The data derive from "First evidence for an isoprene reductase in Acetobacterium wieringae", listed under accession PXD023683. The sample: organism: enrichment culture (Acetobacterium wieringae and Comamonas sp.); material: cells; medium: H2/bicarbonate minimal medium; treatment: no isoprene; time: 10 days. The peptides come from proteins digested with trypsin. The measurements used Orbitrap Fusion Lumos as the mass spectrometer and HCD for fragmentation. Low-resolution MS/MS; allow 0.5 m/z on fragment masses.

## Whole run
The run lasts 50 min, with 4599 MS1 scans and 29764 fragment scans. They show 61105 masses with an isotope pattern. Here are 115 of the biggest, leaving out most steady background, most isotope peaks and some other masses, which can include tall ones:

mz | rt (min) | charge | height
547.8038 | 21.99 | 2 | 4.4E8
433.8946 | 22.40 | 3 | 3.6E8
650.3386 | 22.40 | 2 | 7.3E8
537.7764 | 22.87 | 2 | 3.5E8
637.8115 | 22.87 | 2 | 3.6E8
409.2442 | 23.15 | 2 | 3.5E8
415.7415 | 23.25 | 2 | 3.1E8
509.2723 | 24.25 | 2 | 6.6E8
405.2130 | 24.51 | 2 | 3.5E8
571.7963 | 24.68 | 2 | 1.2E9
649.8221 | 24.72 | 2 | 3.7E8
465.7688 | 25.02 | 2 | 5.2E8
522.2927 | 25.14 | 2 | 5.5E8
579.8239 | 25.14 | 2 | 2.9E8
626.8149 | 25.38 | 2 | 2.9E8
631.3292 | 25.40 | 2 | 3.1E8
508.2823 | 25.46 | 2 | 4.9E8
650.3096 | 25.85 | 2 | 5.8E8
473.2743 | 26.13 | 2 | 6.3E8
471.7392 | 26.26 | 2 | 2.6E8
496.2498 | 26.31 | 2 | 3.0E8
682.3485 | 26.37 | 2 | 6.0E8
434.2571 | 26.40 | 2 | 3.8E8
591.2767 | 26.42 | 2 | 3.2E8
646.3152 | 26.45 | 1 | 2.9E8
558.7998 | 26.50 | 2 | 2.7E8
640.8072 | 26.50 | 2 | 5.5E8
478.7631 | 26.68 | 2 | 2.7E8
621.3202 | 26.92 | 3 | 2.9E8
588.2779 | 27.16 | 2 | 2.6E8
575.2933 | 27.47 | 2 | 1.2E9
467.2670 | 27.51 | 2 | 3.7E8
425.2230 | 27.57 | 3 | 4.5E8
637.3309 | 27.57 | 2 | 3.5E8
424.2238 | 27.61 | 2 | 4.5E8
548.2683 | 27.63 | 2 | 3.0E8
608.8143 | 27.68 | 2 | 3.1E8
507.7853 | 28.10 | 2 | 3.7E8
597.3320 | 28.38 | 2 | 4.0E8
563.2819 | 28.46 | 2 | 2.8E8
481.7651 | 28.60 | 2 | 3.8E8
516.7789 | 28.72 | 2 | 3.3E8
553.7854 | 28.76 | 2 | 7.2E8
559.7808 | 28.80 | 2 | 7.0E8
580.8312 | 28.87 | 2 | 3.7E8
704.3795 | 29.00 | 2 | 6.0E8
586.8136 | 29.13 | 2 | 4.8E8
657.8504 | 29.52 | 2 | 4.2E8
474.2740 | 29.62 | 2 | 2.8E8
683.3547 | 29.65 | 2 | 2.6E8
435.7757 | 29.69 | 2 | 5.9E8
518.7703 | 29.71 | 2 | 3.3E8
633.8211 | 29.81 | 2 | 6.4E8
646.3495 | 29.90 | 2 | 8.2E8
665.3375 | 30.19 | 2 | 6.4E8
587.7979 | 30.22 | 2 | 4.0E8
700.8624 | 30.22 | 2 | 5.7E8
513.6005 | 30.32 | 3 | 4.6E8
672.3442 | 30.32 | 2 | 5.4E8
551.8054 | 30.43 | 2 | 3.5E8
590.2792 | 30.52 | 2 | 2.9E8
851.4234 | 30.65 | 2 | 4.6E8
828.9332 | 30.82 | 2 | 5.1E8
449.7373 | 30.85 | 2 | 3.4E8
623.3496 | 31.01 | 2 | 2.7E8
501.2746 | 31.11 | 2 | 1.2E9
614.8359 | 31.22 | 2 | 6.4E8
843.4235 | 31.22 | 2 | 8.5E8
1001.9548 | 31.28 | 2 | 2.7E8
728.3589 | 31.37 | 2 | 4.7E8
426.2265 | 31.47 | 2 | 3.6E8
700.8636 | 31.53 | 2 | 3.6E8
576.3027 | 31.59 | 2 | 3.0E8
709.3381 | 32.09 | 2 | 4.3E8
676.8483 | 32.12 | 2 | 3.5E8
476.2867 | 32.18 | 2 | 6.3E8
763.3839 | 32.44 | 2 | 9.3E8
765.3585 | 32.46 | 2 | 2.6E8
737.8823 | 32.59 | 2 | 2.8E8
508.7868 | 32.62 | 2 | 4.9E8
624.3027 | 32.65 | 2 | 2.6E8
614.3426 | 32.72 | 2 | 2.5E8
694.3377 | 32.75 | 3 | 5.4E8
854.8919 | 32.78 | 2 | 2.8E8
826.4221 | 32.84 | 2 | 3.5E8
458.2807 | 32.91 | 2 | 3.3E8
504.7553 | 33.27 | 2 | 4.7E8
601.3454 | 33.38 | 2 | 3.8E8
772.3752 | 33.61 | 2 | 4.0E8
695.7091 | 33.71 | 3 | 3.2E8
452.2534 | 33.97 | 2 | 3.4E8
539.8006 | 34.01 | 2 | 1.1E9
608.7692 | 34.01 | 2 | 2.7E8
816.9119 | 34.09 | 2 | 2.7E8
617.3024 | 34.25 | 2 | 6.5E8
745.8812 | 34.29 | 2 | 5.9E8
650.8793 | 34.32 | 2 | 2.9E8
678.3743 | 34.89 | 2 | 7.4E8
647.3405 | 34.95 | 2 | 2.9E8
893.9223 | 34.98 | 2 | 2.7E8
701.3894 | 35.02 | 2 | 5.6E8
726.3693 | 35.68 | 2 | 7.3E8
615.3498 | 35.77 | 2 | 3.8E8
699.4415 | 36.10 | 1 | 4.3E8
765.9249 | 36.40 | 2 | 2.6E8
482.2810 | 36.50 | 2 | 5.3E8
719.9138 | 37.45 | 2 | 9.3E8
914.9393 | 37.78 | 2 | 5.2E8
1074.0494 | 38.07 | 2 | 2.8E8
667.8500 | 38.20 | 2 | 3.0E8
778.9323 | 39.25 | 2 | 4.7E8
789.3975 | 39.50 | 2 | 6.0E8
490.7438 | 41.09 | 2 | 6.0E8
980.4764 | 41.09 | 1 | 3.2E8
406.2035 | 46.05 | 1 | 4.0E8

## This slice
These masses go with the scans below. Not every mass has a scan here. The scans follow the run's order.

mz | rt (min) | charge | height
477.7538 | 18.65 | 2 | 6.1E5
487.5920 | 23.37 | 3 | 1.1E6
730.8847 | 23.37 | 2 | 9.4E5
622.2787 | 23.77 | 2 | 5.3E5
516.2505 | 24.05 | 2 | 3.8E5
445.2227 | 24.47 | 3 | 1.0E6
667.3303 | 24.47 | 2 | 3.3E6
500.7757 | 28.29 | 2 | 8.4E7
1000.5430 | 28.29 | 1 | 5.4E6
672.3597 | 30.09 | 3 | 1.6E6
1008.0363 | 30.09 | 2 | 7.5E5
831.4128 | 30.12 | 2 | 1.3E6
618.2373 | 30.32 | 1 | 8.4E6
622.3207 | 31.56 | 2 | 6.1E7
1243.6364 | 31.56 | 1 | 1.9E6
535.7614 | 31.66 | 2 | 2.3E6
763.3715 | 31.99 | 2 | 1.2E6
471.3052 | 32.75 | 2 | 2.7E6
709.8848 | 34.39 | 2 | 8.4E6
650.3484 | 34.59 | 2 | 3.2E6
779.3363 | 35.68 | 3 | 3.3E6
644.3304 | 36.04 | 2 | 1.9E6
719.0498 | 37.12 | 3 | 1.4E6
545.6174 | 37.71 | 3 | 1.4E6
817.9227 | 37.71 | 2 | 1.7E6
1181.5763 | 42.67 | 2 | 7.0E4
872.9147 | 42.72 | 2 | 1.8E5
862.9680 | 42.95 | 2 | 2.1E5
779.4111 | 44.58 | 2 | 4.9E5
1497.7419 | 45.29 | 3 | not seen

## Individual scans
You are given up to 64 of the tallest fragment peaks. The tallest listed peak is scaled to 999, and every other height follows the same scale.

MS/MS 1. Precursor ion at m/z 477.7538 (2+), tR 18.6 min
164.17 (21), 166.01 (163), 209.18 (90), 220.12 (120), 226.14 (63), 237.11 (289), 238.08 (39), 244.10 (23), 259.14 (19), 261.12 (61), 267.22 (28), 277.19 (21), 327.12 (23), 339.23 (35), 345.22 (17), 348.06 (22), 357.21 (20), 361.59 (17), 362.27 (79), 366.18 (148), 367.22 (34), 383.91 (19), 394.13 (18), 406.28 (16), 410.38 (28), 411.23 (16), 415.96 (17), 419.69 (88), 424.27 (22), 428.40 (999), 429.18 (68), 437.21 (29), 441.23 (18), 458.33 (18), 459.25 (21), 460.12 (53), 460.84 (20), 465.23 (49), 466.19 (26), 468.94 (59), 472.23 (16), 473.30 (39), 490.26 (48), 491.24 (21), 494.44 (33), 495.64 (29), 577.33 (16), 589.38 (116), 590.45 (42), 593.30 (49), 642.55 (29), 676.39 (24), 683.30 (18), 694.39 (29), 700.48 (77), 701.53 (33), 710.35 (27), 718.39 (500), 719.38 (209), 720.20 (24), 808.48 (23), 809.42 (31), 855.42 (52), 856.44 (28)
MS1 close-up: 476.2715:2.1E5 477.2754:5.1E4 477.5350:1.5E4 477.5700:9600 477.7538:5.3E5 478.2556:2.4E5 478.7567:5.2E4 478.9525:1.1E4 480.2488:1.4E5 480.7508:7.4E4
Potential peptides: {"VHEVQTNK": 0.99}
Explained peaks: a2 = 209.18, b2-17 = 220.12, b2 = 237.11, y2-17 = 244.10, y2 = 261.12, b3-18 = 348.06, y3 = 362.27, b3 = 366.18, b3 isotope = 367.22, y7-18^2 or y7-17^2 = 419.69, y7^2 = 428.40, a4 = 437.21, b4 = 465.23, y4-17 = 473.30, y4 = 490.26, y4 isotope = 491.24, y5 = 589.38, y5 isotope = 590.45, b5 = 593.30, b6-18 = 676.39, b6 = 694.39, y6 = 718.39, y6 isotope = 719.38, b7 = 808.48, y7 = 855.42, y7 isotope = 856.44

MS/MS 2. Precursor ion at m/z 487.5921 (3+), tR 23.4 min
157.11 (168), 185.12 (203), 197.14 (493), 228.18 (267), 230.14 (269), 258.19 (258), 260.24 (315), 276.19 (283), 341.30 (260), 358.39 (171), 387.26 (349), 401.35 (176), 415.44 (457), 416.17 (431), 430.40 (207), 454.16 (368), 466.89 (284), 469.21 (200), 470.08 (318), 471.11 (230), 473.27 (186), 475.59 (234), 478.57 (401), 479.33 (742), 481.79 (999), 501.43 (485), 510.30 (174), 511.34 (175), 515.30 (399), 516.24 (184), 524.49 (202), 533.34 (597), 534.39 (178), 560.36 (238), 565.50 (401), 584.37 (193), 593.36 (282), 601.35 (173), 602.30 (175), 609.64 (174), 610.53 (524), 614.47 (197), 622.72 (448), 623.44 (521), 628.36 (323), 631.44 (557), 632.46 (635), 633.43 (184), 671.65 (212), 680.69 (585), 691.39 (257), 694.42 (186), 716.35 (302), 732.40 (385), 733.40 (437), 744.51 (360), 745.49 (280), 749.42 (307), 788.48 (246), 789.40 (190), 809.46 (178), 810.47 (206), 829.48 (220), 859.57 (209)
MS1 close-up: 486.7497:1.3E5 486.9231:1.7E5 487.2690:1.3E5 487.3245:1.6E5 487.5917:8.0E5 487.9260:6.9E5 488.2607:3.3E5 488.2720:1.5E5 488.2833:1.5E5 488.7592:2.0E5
Potential peptides: {"TDDKAANLVKEEK": 0.99}
Explained peaks: y2 = 276.19, b8^2 = 415.44, y7^2 = 430.40, y12^3 = 454.16, parent-18^3 = 481.79, y9^2 = 501.43, y4 = 533.34, y4 isotope = 534.39, y10^2 = 565.50, b11^2 = 593.36, b6 = 602.30, y11^2 = 622.72, y5 = 632.46, y5 isotope = 633.43, y12^2 = 680.69, b7 = 716.35, b8 = 829.48, y7 = 859.57

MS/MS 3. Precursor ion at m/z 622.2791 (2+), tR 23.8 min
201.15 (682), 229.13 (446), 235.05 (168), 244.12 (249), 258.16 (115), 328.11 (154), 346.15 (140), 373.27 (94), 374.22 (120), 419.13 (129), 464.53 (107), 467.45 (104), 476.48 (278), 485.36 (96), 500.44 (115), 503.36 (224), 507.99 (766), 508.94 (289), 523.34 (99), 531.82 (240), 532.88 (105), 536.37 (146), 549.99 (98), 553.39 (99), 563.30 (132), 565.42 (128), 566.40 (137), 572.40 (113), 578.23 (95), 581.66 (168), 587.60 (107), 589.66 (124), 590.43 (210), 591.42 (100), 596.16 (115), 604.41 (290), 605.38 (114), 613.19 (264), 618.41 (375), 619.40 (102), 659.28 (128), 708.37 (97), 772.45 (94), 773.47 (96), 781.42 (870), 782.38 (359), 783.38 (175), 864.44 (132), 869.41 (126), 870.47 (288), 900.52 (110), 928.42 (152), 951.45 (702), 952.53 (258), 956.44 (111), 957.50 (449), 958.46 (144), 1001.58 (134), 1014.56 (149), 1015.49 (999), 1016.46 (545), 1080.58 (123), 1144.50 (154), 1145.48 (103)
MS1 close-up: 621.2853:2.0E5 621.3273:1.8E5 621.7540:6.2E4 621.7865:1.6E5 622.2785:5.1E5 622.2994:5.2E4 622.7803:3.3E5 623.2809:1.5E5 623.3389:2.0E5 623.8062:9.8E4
Potential peptides: {"VESM(ox)YDEQVK": 0.99}
Explained peaks: a2 = 201.15, b2 = 229.13, y3 = 374.22, y4-18 = 485.36, y4 = 503.36, parent-18^2 = 613.19, y5 = 618.41, y5 isotope = 619.40, y6 = 781.42, y6 isotope = 782.38, b7 = 870.47, y7 = 928.42, y8 = 1015.49, y8 isotope = 1016.46, y9 = 1144.50, y9 isotope = 1145.48

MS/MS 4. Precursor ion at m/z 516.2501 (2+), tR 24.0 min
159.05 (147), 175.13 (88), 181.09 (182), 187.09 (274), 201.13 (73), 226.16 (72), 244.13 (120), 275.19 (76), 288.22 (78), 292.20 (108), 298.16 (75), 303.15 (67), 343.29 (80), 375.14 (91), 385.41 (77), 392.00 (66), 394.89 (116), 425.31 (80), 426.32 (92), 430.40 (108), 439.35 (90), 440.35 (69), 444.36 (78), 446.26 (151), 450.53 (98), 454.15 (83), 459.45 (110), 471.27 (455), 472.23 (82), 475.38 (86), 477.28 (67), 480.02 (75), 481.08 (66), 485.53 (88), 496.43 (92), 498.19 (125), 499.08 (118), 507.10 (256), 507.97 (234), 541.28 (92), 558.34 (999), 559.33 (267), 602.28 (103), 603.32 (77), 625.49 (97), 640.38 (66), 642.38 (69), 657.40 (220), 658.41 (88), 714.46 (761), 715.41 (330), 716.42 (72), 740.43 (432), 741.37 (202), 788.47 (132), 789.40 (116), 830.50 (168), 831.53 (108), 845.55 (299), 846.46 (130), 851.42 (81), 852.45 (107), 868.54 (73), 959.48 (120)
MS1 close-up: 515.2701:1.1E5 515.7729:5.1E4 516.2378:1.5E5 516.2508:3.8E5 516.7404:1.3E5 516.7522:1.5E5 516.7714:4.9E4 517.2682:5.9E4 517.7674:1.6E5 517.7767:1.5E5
Potential peptides: {"GEMGVSPAQR": 0.99}
Explained peaks: a2 = 159.05, y1 = 175.13, b2 = 187.09, y2 = 303.15, b4 = 375.14, a5 = 446.26, y4 = 471.27, y4 isotope = 472.23, y5-17 = 541.28, y5 = 558.34, y5 isotope = 559.33, y6 = 657.40, y7 = 714.46, y7 isotope = 715.41, y8 = 845.55, y8 isotope = 846.46

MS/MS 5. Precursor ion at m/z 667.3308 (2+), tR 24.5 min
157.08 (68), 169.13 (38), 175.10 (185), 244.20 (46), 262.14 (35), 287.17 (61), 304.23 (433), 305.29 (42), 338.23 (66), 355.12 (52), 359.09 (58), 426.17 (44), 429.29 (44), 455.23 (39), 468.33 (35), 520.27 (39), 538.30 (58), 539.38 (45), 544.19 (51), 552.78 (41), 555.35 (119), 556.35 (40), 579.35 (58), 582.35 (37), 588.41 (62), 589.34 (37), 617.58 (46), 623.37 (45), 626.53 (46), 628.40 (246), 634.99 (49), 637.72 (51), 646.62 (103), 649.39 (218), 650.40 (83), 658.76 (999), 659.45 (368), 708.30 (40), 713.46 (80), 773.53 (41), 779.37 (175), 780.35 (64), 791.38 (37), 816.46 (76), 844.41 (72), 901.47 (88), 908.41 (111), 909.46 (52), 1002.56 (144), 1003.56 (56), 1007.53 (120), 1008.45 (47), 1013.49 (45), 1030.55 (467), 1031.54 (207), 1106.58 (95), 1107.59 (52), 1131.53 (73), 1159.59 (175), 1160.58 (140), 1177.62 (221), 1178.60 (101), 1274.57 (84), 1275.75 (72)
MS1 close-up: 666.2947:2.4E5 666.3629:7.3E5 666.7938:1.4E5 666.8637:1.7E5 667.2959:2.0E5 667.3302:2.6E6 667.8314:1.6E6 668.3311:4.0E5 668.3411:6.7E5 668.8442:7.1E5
Potential peptides: {"RAVVEASMGEER": 0.99}
Explained peaks: y1-18 = 157.08, y1 = 175.10, y2-17 = 287.17, y2 = 304.23, b5-17 = 538.30, b5 = 555.35, b5 isotope = 556.35, b6 = 626.53, parent-18^2 = 658.76, y6 = 708.30, b7 = 713.46, y7 = 779.37, y7 isotope = 780.35, a8 = 816.46, b8 = 844.41, b9 = 901.47, y8 = 908.41, y8 isotope = 909.46, a10 = 1002.56, y9 = 1007.53, y9 isotope = 1008.45, b10-17 = 1013.49, b10 = 1030.55, b10 isotope = 1031.54, y10 = 1106.58, y10 isotope = 1107.59, b11 = 1159.59, y11 = 1177.62, y11 isotope = 1178.60

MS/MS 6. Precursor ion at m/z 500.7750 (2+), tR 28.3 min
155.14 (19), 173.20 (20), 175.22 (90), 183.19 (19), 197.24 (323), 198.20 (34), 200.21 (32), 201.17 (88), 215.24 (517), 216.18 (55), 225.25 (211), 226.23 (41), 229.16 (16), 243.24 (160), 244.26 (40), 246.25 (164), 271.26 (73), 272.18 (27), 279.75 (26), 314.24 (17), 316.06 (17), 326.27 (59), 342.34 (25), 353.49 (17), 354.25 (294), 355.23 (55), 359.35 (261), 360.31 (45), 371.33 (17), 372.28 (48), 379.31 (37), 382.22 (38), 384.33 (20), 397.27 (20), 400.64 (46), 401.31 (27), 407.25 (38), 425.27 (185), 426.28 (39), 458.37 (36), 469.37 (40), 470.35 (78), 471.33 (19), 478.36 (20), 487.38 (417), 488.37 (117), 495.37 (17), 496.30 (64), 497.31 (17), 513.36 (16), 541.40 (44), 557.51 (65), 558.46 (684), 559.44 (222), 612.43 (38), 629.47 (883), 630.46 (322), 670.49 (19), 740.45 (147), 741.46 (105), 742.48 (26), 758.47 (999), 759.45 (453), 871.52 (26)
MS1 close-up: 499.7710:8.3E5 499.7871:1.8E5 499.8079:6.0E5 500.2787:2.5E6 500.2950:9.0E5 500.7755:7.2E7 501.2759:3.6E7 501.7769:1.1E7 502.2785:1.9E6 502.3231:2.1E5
Potential peptides: {"ELEAAQLAR": 0.99}
Explained peaks: y1 = 175.22, a2 = 215.24, b2-18 = 225.25, b2 = 243.24, y2 = 246.25, y5^2 = 279.75, y3-17 = 342.34, b3-18 = 354.25, y3 = 359.35, y3 isotope = 360.31, b3 = 372.28, b4-18 = 425.27, b4-18 isotope = 426.28, y4-18 = 469.37, y4-17 = 470.35, y4-17 isotope = 471.33, y4 = 487.38, y4 isotope = 488.37, b5-18 = 496.30, b5-18 isotope = 497.31, y5-17 = 541.40, y5 = 558.46, y5 isotope = 559.44, y6-17 = 612.43, y6 = 629.47, y6 isotope = 630.46, y7-18 = 740.45, y7 = 758.47, y7 isotope = 759.45, y8 = 871.52

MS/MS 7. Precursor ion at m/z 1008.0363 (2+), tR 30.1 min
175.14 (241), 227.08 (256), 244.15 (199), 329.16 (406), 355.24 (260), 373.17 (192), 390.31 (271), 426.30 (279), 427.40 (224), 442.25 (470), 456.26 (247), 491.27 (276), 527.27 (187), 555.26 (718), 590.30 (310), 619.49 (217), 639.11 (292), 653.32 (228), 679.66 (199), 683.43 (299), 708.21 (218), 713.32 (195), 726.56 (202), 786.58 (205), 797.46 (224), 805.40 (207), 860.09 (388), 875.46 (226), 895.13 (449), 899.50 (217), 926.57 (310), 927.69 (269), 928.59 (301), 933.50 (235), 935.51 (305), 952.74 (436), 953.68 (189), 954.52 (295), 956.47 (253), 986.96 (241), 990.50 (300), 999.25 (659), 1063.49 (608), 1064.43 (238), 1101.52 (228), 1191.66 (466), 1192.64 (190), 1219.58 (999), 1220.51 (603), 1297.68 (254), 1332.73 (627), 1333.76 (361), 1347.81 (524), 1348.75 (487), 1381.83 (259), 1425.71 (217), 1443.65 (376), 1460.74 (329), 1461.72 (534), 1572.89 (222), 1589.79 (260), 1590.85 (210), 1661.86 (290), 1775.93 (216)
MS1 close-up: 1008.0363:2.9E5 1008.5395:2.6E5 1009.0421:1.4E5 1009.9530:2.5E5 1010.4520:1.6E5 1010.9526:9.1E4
Potential peptides: {"KIIAEQLGVEESQVTNEK": 0.99}
Explained peaks: b3 = 355.24, y3-17 = 373.17, y3 = 390.31, b4 = 426.30, y4 = 491.27, a5 = 527.27, b5 = 555.26, y5 = 590.30, b6 = 683.43, y14-18^2 = 786.58, y7 = 805.40, parent-18^2 = 999.25, y9 = 1063.49, y9 isotope = 1064.43, y11 = 1219.58, y11 isotope = 1220.51, b12 = 1297.68, y12 = 1332.73, y12 isotope = 1333.76, b13 = 1425.71, y13 = 1460.74, y14 = 1589.79, y14 isotope = 1590.85

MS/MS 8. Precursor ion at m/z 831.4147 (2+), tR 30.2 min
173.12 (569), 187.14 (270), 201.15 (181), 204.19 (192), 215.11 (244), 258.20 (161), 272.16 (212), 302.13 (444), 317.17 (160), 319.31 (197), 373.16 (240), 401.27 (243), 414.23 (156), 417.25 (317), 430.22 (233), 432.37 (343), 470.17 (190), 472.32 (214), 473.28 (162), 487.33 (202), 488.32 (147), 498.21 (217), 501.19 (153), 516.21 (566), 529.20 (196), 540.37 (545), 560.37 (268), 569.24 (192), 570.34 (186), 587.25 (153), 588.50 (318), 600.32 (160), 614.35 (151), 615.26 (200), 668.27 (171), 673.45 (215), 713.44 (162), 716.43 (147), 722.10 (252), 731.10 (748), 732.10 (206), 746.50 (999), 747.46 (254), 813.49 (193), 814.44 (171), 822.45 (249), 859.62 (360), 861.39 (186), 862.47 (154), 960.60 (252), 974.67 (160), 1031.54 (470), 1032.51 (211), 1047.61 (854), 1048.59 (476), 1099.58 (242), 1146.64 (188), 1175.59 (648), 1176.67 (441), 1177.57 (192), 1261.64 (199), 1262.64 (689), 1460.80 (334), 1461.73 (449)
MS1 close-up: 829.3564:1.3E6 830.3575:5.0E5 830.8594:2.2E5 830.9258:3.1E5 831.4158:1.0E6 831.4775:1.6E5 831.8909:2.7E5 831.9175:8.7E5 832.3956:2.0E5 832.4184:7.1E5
Potential peptides: {"VDGEDVSTIGSDAVVAK": 0.99}
Explained peaks: a2 = 187.14, y2-17 = 201.15, b2 = 215.11, b3 = 272.16, y3 = 317.17, a4 = 373.16, b4 = 401.27, y9^2 = 430.22, y5 = 487.33, b5-18 = 498.21, b5 = 516.21, a6 = 587.25, b6 = 615.26, y8 = 746.50, y8 isotope = 747.46, parent-18^2 = 822.45, y9 = 859.62, y10 = 960.60, y11 = 1047.61, y11 isotope = 1048.59, y12 = 1146.64, b12 = 1175.59, b12 isotope = 1176.67, y13 = 1261.64

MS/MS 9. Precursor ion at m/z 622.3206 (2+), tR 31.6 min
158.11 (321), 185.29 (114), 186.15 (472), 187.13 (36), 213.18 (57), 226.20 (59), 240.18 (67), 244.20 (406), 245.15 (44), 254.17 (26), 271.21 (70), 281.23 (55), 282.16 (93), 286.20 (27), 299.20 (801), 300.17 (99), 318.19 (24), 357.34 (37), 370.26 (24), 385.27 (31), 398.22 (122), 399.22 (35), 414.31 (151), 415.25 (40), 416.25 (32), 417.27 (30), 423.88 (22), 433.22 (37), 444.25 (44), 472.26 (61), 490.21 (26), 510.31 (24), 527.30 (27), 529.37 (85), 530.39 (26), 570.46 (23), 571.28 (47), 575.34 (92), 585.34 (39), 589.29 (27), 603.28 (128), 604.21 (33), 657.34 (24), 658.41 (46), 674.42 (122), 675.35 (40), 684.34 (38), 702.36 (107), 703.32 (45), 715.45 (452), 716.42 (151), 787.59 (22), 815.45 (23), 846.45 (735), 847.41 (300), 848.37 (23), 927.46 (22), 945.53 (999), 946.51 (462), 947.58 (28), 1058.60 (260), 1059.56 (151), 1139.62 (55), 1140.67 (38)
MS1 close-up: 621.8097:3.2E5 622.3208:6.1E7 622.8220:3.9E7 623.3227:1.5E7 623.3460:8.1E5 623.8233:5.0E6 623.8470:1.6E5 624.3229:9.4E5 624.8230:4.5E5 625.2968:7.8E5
Potential peptides: {"NAIVMGEDGLPK": 0.99}
Explained peaks: a2 = 158.11, b2 = 186.15, y2-18 = 226.20, y2 = 244.20, a3 = 271.21, b3-18 = 281.23, b3-17 = 282.16, b3 = 299.20, y3 = 357.34, a4 = 370.26, b4 = 398.22, b4 isotope = 399.22, y4 = 414.31, y4 isotope = 415.25, y8^2 = 423.88, y5 or b5 = 529.37, y6 = 658.41, y7 = 715.45, y7 isotope = 716.42, y8 = 846.45, y8 isotope = 847.41, y9-18 = 927.46, y9 = 945.53, y9 isotope = 946.51, y10 = 1058.60, y10 isotope = 1059.56

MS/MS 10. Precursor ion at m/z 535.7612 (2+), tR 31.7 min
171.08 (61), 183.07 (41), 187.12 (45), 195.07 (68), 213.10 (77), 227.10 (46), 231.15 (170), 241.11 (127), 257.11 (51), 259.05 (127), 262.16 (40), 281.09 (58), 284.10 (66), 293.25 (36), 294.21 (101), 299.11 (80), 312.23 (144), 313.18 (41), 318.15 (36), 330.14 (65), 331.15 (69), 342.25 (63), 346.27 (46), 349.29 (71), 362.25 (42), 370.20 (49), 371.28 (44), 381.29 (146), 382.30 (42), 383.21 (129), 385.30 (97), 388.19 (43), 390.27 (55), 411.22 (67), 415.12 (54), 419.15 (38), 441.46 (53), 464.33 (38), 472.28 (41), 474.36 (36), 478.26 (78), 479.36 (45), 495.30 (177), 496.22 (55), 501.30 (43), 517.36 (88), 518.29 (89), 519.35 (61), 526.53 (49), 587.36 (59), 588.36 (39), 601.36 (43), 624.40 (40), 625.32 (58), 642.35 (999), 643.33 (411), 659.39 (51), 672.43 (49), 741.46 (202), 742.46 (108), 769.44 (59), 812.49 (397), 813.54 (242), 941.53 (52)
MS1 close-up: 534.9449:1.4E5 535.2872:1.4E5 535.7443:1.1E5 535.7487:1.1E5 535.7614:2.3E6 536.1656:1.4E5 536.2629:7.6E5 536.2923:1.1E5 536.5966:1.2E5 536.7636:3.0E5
Potential peptides: {"EEAVFNSFK": 0.99}
Explained peaks: a2 = 231.15, b2-18 = 241.11, b2 = 259.05, y2 = 294.21, b3-18 = 312.23, b3 = 330.14, y3 = 381.29, y3 isotope = 382.30, b4-18 = 411.22, y4-17 = 478.26, y4 = 495.30, y4 isotope = 496.22, y5-18 = 624.40, y5-17 = 625.32, y5 = 642.35, y5 isotope = 643.33, b6-18 = 672.43, y6 = 741.46, y6 isotope = 742.46, y7 = 812.49, y7 isotope = 813.54, y8 = 941.53

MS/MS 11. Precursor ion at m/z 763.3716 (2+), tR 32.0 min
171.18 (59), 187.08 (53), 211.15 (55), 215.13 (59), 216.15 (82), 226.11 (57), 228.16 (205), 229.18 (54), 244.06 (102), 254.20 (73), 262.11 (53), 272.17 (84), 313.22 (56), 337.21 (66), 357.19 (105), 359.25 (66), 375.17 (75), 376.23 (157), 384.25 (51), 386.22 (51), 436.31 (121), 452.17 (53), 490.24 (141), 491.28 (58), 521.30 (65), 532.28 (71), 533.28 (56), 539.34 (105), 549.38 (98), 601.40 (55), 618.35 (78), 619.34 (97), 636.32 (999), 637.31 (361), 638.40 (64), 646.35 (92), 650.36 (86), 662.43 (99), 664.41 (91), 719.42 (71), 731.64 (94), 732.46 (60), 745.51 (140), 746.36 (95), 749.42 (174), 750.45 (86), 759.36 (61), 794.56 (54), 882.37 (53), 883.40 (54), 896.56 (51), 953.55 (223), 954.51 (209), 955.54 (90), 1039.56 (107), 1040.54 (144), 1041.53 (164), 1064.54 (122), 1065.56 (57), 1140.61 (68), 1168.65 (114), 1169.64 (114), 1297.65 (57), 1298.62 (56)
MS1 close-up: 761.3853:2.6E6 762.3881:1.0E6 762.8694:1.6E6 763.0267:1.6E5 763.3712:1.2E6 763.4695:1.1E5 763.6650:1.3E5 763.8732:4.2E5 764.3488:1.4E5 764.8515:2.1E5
Potential peptides: {"LNESQGFLPYNDK picked at isotope +1": 0.99}
Explained peaks: b2-17 = 211.15, b2 = 228.16, y2 = 262.11, b3 = 357.19, y3-17 = 359.25, y6^2 = 375.17, y3 = 376.23, y4-18 = 521.30, y9-18^2 = 532.28, y4 = 539.34, a6 = 601.40, y5-18 = 618.35, y5-17 = 619.34, y5 = 636.32, y5 isotope = 637.31, y6 = 749.42, y6 isotope = 750.45, b7-17 = 759.36, y7 = 896.56, y8 = 953.55, y9-17 = 1064.54, y9-17 isotope = 1065.56, y10 = 1168.65, y11 = 1297.65, y11 isotope = 1298.62

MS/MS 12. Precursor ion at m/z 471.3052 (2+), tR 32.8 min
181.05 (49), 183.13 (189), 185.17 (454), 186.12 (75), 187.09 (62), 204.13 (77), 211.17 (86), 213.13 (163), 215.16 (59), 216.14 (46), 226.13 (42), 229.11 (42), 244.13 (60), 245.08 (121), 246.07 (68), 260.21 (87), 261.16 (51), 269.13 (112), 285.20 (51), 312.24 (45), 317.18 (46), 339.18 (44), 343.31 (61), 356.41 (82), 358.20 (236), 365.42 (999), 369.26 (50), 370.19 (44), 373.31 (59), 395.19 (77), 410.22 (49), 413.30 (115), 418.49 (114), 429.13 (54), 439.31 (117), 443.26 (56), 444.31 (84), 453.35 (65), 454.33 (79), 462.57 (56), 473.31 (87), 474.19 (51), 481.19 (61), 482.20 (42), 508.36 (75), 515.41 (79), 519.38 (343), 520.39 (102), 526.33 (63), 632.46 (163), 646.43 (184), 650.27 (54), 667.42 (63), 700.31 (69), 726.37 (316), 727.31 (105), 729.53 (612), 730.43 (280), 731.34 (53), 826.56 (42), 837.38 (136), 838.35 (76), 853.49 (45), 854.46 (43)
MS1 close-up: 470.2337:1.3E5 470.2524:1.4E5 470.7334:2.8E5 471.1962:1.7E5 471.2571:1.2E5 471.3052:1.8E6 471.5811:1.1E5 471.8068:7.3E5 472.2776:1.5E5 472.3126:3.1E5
Potential peptides: {"VLPITTIGK": 0.90}
Explained peaks: a2 = 185.17, y2 = 204.13, b2 = 213.13, y5^2 = 260.21, y3 = 317.18, y7-18^2 = 356.41, y7^2 = 365.42, y4 = 418.49, y5 = 519.38, y5 isotope = 520.39, y6 = 632.46, y7 = 729.53, y7 isotope = 730.43

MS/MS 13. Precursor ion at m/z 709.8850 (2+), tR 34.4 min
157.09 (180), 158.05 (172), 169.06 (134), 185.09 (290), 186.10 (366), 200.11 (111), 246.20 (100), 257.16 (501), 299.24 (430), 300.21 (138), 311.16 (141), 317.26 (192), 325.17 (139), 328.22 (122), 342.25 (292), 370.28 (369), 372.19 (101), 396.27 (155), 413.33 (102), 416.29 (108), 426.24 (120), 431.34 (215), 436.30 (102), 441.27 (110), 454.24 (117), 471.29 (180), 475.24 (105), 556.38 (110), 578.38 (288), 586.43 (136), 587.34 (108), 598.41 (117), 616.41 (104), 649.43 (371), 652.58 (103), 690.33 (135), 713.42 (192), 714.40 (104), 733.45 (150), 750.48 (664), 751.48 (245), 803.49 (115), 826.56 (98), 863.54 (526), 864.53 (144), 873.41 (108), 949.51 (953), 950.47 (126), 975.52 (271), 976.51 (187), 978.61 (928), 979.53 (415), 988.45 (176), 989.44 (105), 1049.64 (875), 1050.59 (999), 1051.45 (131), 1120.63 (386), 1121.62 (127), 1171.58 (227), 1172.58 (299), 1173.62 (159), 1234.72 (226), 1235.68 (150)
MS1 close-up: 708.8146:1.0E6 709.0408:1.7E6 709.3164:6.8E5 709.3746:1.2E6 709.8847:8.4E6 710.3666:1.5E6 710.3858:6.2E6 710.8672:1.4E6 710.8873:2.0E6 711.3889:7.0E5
Potential peptides: {"LANAADLTAFNAVK": 0.99}
Explained peaks: b2 = 185.09, y2 = 246.20, b3 = 299.24, y3 = 317.26, a4 = 342.25, b4 = 370.28, a5 or y4-18 = 413.33, y4 = 431.34, b5 = 441.27, b6 = 556.38, y5 = 578.38, y6 = 649.43, y7-17 = 733.45, y7 = 750.48, y7 isotope = 751.48, y8 = 863.54, y8 isotope = 864.53, y9 = 978.61, y9 isotope = 979.53, b10 = 988.45, b10 isotope = 989.44, y10 = 1049.64, y11 = 1120.63, y11 isotope = 1121.62, y12 = 1234.72, y12 isotope = 1235.68

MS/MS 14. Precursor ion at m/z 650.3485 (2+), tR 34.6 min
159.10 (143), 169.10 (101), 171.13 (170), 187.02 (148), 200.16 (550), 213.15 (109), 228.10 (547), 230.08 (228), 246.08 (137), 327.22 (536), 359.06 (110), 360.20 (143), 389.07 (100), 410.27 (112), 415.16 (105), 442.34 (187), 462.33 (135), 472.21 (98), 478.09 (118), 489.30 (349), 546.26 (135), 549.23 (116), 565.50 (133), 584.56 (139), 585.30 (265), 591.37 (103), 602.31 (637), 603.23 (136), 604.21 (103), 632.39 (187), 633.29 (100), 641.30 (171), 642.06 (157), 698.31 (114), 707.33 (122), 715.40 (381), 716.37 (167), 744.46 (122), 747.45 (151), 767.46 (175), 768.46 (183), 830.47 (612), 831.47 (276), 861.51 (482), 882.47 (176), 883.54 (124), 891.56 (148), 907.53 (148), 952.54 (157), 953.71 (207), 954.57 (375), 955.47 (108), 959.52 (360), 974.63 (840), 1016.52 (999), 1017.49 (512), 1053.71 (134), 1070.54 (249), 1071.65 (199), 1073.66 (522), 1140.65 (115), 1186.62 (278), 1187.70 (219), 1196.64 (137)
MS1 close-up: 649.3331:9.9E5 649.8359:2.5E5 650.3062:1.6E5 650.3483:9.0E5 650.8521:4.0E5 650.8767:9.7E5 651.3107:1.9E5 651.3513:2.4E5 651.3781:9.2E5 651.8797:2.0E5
Potential peptides: {"LGLGEDIIENAR": 0.99}
Explained peaks: b2 = 171.13, y2-18 = 228.10, y2 = 246.08, y3 = 360.20, a5 = 442.34, y4-17 = 472.21, y4 = 489.30, y10^2 = 565.50, b6 = 585.30, y5 = 602.31, y5 isotope = 603.23, parent-18^2 = 641.30, b7 = 698.31, y6 = 715.40, y6 isotope = 716.37, y7 = 830.47, y7 isotope = 831.47, y8 = 959.52, y9 = 1016.52, y9 isotope = 1017.49, y11 = 1186.62, y11 isotope = 1187.70

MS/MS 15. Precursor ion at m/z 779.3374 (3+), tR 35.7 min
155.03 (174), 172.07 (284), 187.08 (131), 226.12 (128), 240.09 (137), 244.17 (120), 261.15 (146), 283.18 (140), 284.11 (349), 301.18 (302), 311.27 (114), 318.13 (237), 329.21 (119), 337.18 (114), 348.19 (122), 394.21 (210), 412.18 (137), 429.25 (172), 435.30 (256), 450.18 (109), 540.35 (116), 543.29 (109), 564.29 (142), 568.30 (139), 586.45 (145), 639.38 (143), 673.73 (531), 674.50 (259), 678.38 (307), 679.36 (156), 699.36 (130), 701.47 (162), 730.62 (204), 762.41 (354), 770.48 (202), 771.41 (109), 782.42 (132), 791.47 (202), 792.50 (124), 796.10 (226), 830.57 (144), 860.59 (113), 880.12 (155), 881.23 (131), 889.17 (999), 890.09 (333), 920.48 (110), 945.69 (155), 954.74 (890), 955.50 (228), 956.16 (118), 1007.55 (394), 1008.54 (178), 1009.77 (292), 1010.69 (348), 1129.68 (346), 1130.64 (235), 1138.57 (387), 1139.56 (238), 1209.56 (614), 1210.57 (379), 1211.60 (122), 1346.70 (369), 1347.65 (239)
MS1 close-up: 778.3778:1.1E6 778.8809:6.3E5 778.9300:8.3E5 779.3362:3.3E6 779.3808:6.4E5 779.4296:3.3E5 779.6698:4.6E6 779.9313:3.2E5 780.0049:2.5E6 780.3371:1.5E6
Potential peptides: {"GNEQMGEMLHAMSEINESSNK": 0.99}
Explained peaks: b2-17 = 155.03, b2 = 172.07, y2-17 = 244.17, y2 = 261.15, b3-18 = 283.18, b3-17 = 284.11, b3 = 301.18, y3 = 348.19, b4-17 = 412.18, b4 = 429.25, y4 = 435.30, b5-17 = 543.29, y5 = 564.29, y12^2 = 673.73, y6 = 678.38, y6 isotope = 679.36, y13^2 = 730.62, y7 = 791.47, y7 isotope = 792.50, y14^2 = 796.10, y15^2 = 860.59, y16-18^2 = 880.12, y16^2 = 889.17, y8 = 920.48, y17^2 = 954.74, y9 = 1007.55, y9 isotope = 1008.54, y10 = 1138.57, y10 isotope = 1139.56, y11 = 1209.56, y11 isotope = 1210.57, y12 = 1346.70, y12 isotope = 1347.65

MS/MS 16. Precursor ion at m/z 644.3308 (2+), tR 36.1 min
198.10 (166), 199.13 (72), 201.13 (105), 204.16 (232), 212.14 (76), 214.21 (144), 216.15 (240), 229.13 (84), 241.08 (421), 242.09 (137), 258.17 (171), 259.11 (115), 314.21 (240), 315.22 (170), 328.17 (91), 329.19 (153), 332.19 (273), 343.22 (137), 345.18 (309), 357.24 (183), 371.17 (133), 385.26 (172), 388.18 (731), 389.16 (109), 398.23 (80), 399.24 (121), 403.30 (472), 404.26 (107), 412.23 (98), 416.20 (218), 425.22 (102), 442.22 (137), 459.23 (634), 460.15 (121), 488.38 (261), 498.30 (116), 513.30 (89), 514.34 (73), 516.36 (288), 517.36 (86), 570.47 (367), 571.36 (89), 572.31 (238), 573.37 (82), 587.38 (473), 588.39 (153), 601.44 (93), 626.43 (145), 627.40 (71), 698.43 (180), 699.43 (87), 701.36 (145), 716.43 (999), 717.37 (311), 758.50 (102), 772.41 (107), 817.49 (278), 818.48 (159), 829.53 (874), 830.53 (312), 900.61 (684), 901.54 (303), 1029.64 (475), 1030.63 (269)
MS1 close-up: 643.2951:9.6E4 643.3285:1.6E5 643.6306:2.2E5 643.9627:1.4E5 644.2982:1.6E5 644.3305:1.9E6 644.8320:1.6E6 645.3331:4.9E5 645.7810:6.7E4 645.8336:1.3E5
Potential peptides: {"(carb)-SQEAIEALAQGK": 0.85}
Explained peaks: y2 = 204.16, b2-18 = 241.08, b2 = 259.11, y3-18 = 314.21, y3 = 332.19, b3-17 = 371.17, y4-18 = 385.26, b3 = 388.18, b3 isotope = 389.16, y4 = 403.30, y4 isotope = 404.26, b4-17 = 442.22, b4 = 459.23, b4 isotope = 460.15, y5-18 = 498.30, y5 = 516.36, y5 isotope = 517.36, b5 = 572.31, b5 isotope = 573.37, y6 = 587.38, y6 isotope = 588.39, y7-18 = 698.43, b6 = 701.36, y7 = 716.43, y7 isotope = 717.37, b7 = 772.41, y8 = 829.53, y8 isotope = 830.53, y9 = 900.61, y9 isotope = 901.54, y10 = 1029.64, y10 isotope = 1030.63

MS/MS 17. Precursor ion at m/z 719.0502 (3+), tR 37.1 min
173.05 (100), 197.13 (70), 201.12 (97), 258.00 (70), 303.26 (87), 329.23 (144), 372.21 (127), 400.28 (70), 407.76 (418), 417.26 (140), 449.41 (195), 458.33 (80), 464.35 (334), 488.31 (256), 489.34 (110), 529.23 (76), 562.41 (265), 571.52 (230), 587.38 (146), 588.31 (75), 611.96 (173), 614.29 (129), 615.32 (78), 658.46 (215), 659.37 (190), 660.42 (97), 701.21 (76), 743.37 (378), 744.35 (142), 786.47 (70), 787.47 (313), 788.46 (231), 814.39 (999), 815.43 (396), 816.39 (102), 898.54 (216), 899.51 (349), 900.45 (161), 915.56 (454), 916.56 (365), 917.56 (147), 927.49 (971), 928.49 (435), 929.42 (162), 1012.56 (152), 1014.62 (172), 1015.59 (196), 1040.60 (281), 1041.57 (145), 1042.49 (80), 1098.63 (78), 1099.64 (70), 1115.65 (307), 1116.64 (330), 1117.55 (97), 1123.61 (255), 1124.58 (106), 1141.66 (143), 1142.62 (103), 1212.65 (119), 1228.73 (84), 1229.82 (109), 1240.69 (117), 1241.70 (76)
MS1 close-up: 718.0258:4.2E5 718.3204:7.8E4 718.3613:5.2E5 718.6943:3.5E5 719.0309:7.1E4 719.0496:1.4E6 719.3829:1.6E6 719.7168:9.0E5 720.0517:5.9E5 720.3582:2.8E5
Potential peptides: {"RAEGEAEAIITVQEAVANGVK": 0.99}
Explained peaks: y3 = 303.26, a3 = 329.23, b7^2 = 372.21, y4-17 = 400.28, b8^2 = 407.76, y4 = 417.26, y9^2 = 458.33, b9^2 = 464.35, y5 = 488.31, y5 isotope = 489.34, b11-18^2 = 562.41, b11^2 = 571.52, y6 = 587.38, y6 isotope = 588.31, b12-18^2 = 611.96, b6 = 614.29, y7 = 658.46, b7 = 743.37, b7 isotope = 744.35, a8 = 786.47, y8 = 787.47, b8 = 814.39, b8 isotope = 815.43, y9-17 = 898.54, a9 or y18^2 = 899.51, y9 = 915.56, b9 = 927.49, b9 isotope = 928.49, y10 = 1014.62, b10 = 1040.60, b10 isotope = 1041.57, y11-17 = 1098.63, y11 = 1115.65, b11-18 = 1123.61, b11-18 isotope = 1124.58, b11 = 1141.66, b11 isotope = 1142.62, y12 = 1228.73, b12 = 1240.69, b12 isotope = 1241.70

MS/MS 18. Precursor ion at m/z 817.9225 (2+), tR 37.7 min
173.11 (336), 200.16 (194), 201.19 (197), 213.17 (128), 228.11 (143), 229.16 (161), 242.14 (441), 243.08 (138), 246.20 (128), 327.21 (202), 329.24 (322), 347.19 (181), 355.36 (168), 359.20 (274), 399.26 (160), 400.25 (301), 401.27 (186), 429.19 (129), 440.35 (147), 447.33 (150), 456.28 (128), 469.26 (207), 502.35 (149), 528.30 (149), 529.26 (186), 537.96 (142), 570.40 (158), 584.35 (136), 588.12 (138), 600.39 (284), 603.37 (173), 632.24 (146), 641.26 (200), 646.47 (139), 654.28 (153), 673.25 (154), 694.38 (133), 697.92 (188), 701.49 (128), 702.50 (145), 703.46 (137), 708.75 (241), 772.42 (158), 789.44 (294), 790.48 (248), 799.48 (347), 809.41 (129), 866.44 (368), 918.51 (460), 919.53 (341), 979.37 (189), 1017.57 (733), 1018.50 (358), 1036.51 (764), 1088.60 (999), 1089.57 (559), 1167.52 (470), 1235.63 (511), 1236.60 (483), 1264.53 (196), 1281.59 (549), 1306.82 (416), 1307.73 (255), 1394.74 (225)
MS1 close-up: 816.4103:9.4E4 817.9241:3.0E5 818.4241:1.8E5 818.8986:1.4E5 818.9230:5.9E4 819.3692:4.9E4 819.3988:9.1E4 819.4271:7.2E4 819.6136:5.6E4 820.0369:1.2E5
Potential peptides: {"TVQAFAVESVEDIAR": 0.99}
Explained peaks: a2 = 173.11, b2 = 201.19, y2-18 = 228.11, y2-17 = 229.16, y2 = 246.20, b3 = 329.24, y3 = 359.20, b4 = 400.25, y4-18 = 456.28, b5-18 = 529.26, b6-18 = 600.39, y5 = 603.37, y6 = 702.50, y7-17 = 772.42, y7 = 789.44, y8 = 918.51, y8 isotope = 919.53, y9 = 1017.57, y9 isotope = 1018.50, y10 = 1088.60, y10 isotope = 1089.57, y11 = 1235.63, y11 isotope = 1236.60, y12 = 1306.82, y12 isotope = 1307.73

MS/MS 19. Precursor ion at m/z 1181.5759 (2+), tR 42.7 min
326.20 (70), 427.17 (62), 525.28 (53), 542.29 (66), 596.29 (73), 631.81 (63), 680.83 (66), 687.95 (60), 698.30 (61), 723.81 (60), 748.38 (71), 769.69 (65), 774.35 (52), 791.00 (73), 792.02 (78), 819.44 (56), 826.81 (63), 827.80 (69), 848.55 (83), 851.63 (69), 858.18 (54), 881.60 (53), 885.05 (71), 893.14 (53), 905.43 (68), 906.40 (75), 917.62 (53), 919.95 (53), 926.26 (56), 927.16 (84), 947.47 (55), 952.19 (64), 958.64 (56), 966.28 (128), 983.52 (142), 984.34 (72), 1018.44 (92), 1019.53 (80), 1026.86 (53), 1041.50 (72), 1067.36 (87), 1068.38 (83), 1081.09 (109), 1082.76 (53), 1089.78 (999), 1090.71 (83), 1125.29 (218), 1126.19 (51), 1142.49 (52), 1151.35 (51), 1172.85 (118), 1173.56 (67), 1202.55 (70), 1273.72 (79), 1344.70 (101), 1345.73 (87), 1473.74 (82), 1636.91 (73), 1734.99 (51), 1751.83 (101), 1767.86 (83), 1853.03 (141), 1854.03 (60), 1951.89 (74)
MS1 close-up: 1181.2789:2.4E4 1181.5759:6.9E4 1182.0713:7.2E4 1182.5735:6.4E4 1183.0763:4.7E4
Potential peptides: no reliable match

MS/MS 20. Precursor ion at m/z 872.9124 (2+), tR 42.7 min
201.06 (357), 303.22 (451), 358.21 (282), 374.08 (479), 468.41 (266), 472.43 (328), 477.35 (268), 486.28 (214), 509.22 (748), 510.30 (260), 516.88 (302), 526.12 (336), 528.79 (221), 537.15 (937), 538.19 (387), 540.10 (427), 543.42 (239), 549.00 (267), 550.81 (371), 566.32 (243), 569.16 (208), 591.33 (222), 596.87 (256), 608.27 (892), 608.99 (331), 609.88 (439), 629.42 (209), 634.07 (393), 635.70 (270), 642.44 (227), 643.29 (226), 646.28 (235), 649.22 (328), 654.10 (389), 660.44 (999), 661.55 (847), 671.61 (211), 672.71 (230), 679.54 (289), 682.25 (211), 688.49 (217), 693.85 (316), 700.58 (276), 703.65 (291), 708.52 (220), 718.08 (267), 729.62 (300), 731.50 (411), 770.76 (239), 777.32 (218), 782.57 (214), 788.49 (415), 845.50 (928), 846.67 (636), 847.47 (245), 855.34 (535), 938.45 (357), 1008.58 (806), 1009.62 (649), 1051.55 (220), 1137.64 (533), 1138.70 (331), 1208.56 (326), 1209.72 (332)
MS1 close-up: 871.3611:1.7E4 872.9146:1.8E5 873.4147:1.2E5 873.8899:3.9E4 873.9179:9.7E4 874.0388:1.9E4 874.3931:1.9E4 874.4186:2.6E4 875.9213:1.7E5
Potential peptides: {"(pyro)-QFDYAEYGGAPFLGVK": 0.99}
Explained peaks: y3 = 303.22, b3 = 374.08, a4 = 509.22, b4 = 537.15, b4 isotope = 538.19, b5-17 = 591.33, b5 = 608.27, y6-18 = 642.44, y6 = 660.44, y7 = 731.50, y8 = 788.49, y9 = 845.50, y9 isotope = 846.67, y10 = 1008.58, y10 isotope = 1009.62, y11 = 1137.64, y11 isotope = 1138.70, y12 = 1208.56

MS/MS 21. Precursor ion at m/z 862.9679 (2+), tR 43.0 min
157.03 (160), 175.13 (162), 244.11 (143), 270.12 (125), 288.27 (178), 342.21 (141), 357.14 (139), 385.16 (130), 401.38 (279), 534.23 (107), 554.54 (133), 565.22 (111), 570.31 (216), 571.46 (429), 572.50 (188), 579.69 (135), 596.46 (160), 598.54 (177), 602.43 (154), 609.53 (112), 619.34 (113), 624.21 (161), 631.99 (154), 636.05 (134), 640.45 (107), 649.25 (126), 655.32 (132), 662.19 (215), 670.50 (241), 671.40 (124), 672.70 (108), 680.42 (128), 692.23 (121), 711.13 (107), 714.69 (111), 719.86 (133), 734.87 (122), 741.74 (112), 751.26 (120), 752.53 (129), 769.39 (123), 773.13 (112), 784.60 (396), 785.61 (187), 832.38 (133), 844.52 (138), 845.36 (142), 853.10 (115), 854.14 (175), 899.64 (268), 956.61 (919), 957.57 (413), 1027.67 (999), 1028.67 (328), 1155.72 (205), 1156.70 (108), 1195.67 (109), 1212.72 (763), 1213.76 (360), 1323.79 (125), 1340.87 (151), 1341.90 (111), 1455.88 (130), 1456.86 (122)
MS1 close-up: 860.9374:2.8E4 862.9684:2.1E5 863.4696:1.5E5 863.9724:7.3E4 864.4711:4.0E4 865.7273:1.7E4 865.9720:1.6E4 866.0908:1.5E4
Potential peptides: {"(carb)-LLDQGQAGDNVGLLLR": 0.80}
Explained peaks: y1 = 175.13, y2 = 288.27, b3 = 385.16, y3 = 401.38, b5 = 570.31, y5 = 571.46, y5 isotope = 572.50, y6 = 670.50, y6 isotope = 671.40, b6-18 = 680.42, b7 = 769.39, y7 = 784.60, y7 isotope = 785.61, parent-18^2 = 854.14, y8 = 899.64, y9 = 956.61, y9 isotope = 957.57, y10 = 1027.67, y10 isotope = 1028.67, y11 = 1155.72, y11 isotope = 1156.70, y12-17 = 1195.67, y12 = 1212.72, y12 isotope = 1213.76, y13-17 = 1323.79, y13 = 1340.87, y13 isotope = 1341.90, y14 = 1455.88, y14 isotope = 1456.86

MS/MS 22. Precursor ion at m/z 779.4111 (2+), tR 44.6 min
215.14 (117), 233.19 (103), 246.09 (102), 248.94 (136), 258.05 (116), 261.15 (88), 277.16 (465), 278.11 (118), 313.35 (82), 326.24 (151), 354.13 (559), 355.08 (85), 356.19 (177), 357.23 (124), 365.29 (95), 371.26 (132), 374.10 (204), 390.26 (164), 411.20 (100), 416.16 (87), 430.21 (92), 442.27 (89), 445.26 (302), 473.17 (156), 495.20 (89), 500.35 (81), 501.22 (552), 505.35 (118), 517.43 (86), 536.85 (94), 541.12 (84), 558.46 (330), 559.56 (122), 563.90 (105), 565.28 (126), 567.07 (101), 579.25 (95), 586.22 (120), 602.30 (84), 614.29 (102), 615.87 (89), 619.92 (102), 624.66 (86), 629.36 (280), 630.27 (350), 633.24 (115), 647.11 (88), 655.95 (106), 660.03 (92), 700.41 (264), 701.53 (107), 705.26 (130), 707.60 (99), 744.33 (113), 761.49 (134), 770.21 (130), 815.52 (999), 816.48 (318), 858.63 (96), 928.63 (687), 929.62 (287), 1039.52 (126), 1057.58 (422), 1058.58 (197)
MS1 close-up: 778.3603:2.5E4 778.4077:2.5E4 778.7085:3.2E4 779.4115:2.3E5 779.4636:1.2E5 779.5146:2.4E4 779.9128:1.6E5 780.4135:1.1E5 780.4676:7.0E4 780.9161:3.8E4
Potential peptides: {"(pyro)-QELFEIDAAIAQVK": 0.99}
Explained peaks: y2 = 246.09, a3 = 326.24, b3 = 354.13, b3 isotope = 355.08, y3-18 = 356.19, y3 = 374.10, y4 = 445.26, a4 = 473.17, b4 = 501.22, y5 = 558.46, y5 isotope = 559.56, a5 = 602.30, y6 = 629.36, b5 = 630.27, y7 = 700.41, y7 isotope = 701.53, y8 = 815.52, y8 isotope = 816.48, y9 = 928.63, y9 isotope = 929.62, y10-18 = 1039.52, y10 = 1057.58, y10 isotope = 1058.58

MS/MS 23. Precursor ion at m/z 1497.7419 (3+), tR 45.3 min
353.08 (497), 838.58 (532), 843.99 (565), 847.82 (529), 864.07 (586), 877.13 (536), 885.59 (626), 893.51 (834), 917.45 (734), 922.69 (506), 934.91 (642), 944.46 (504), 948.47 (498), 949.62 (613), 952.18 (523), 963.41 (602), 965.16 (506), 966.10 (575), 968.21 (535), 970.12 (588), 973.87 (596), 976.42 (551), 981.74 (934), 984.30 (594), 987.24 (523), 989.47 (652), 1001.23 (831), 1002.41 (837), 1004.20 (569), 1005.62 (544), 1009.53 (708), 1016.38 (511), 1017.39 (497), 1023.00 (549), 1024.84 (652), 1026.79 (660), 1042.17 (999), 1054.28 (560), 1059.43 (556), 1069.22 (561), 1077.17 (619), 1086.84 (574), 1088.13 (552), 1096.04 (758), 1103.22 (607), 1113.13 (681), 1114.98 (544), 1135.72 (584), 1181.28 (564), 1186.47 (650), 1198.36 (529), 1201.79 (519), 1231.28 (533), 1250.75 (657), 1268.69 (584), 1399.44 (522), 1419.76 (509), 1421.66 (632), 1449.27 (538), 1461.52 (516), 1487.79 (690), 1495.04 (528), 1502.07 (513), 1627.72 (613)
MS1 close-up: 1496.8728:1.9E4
Potential peptides: unassigned

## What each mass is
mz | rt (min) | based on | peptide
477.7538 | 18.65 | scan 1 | VHEVQTNK
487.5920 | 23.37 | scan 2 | TDDKAANLVKEEK
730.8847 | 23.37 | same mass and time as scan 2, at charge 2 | TDDKAANLVKEEK
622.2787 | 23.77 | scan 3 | VESM(ox)YDEQVK
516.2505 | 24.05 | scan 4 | GEMGVSPAQR
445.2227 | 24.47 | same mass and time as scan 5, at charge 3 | RAVVEASMGEER
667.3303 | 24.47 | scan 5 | RAVVEASMGEER
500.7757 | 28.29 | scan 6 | ELEAAQLAR
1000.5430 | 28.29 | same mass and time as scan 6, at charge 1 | ELEAAQLAR
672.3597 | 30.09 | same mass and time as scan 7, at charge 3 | KIIAEQLGVEESQVTNEK
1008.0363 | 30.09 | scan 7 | KIIAEQLGVEESQVTNEK
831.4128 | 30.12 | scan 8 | VDGEDVSTIGSDAVVAK
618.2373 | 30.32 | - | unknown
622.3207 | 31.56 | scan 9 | NAIVMGEDGLPK
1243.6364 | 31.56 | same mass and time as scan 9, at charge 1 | NAIVMGEDGLPK
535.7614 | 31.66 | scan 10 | EEAVFNSFK
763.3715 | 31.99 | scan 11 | LNESQGFLPYNDK picked at isotope +1
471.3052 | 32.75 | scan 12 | VLPITTIGK
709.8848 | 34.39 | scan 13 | LANAADLTAFNAVK
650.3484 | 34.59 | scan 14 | LGLGEDIIENAR
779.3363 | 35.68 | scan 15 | GNEQMGEMLHAMSEINESSNK
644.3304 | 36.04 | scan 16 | (carb)-SQEAIEALAQGK
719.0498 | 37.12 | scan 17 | RAEGEAEAIITVQEAVANGVK
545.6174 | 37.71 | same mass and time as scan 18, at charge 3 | TVQAFAVESVEDIAR
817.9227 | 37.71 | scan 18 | TVQAFAVESVEDIAR
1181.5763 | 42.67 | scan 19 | unknown
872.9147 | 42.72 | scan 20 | (pyro)-QFDYAEYGGAPFLGVK
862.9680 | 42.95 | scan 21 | (carb)-LLDQGQAGDNVGLLLR (uncertain)
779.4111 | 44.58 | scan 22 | (pyro)-QELFEIDAAIAQVK
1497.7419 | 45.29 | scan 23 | unknown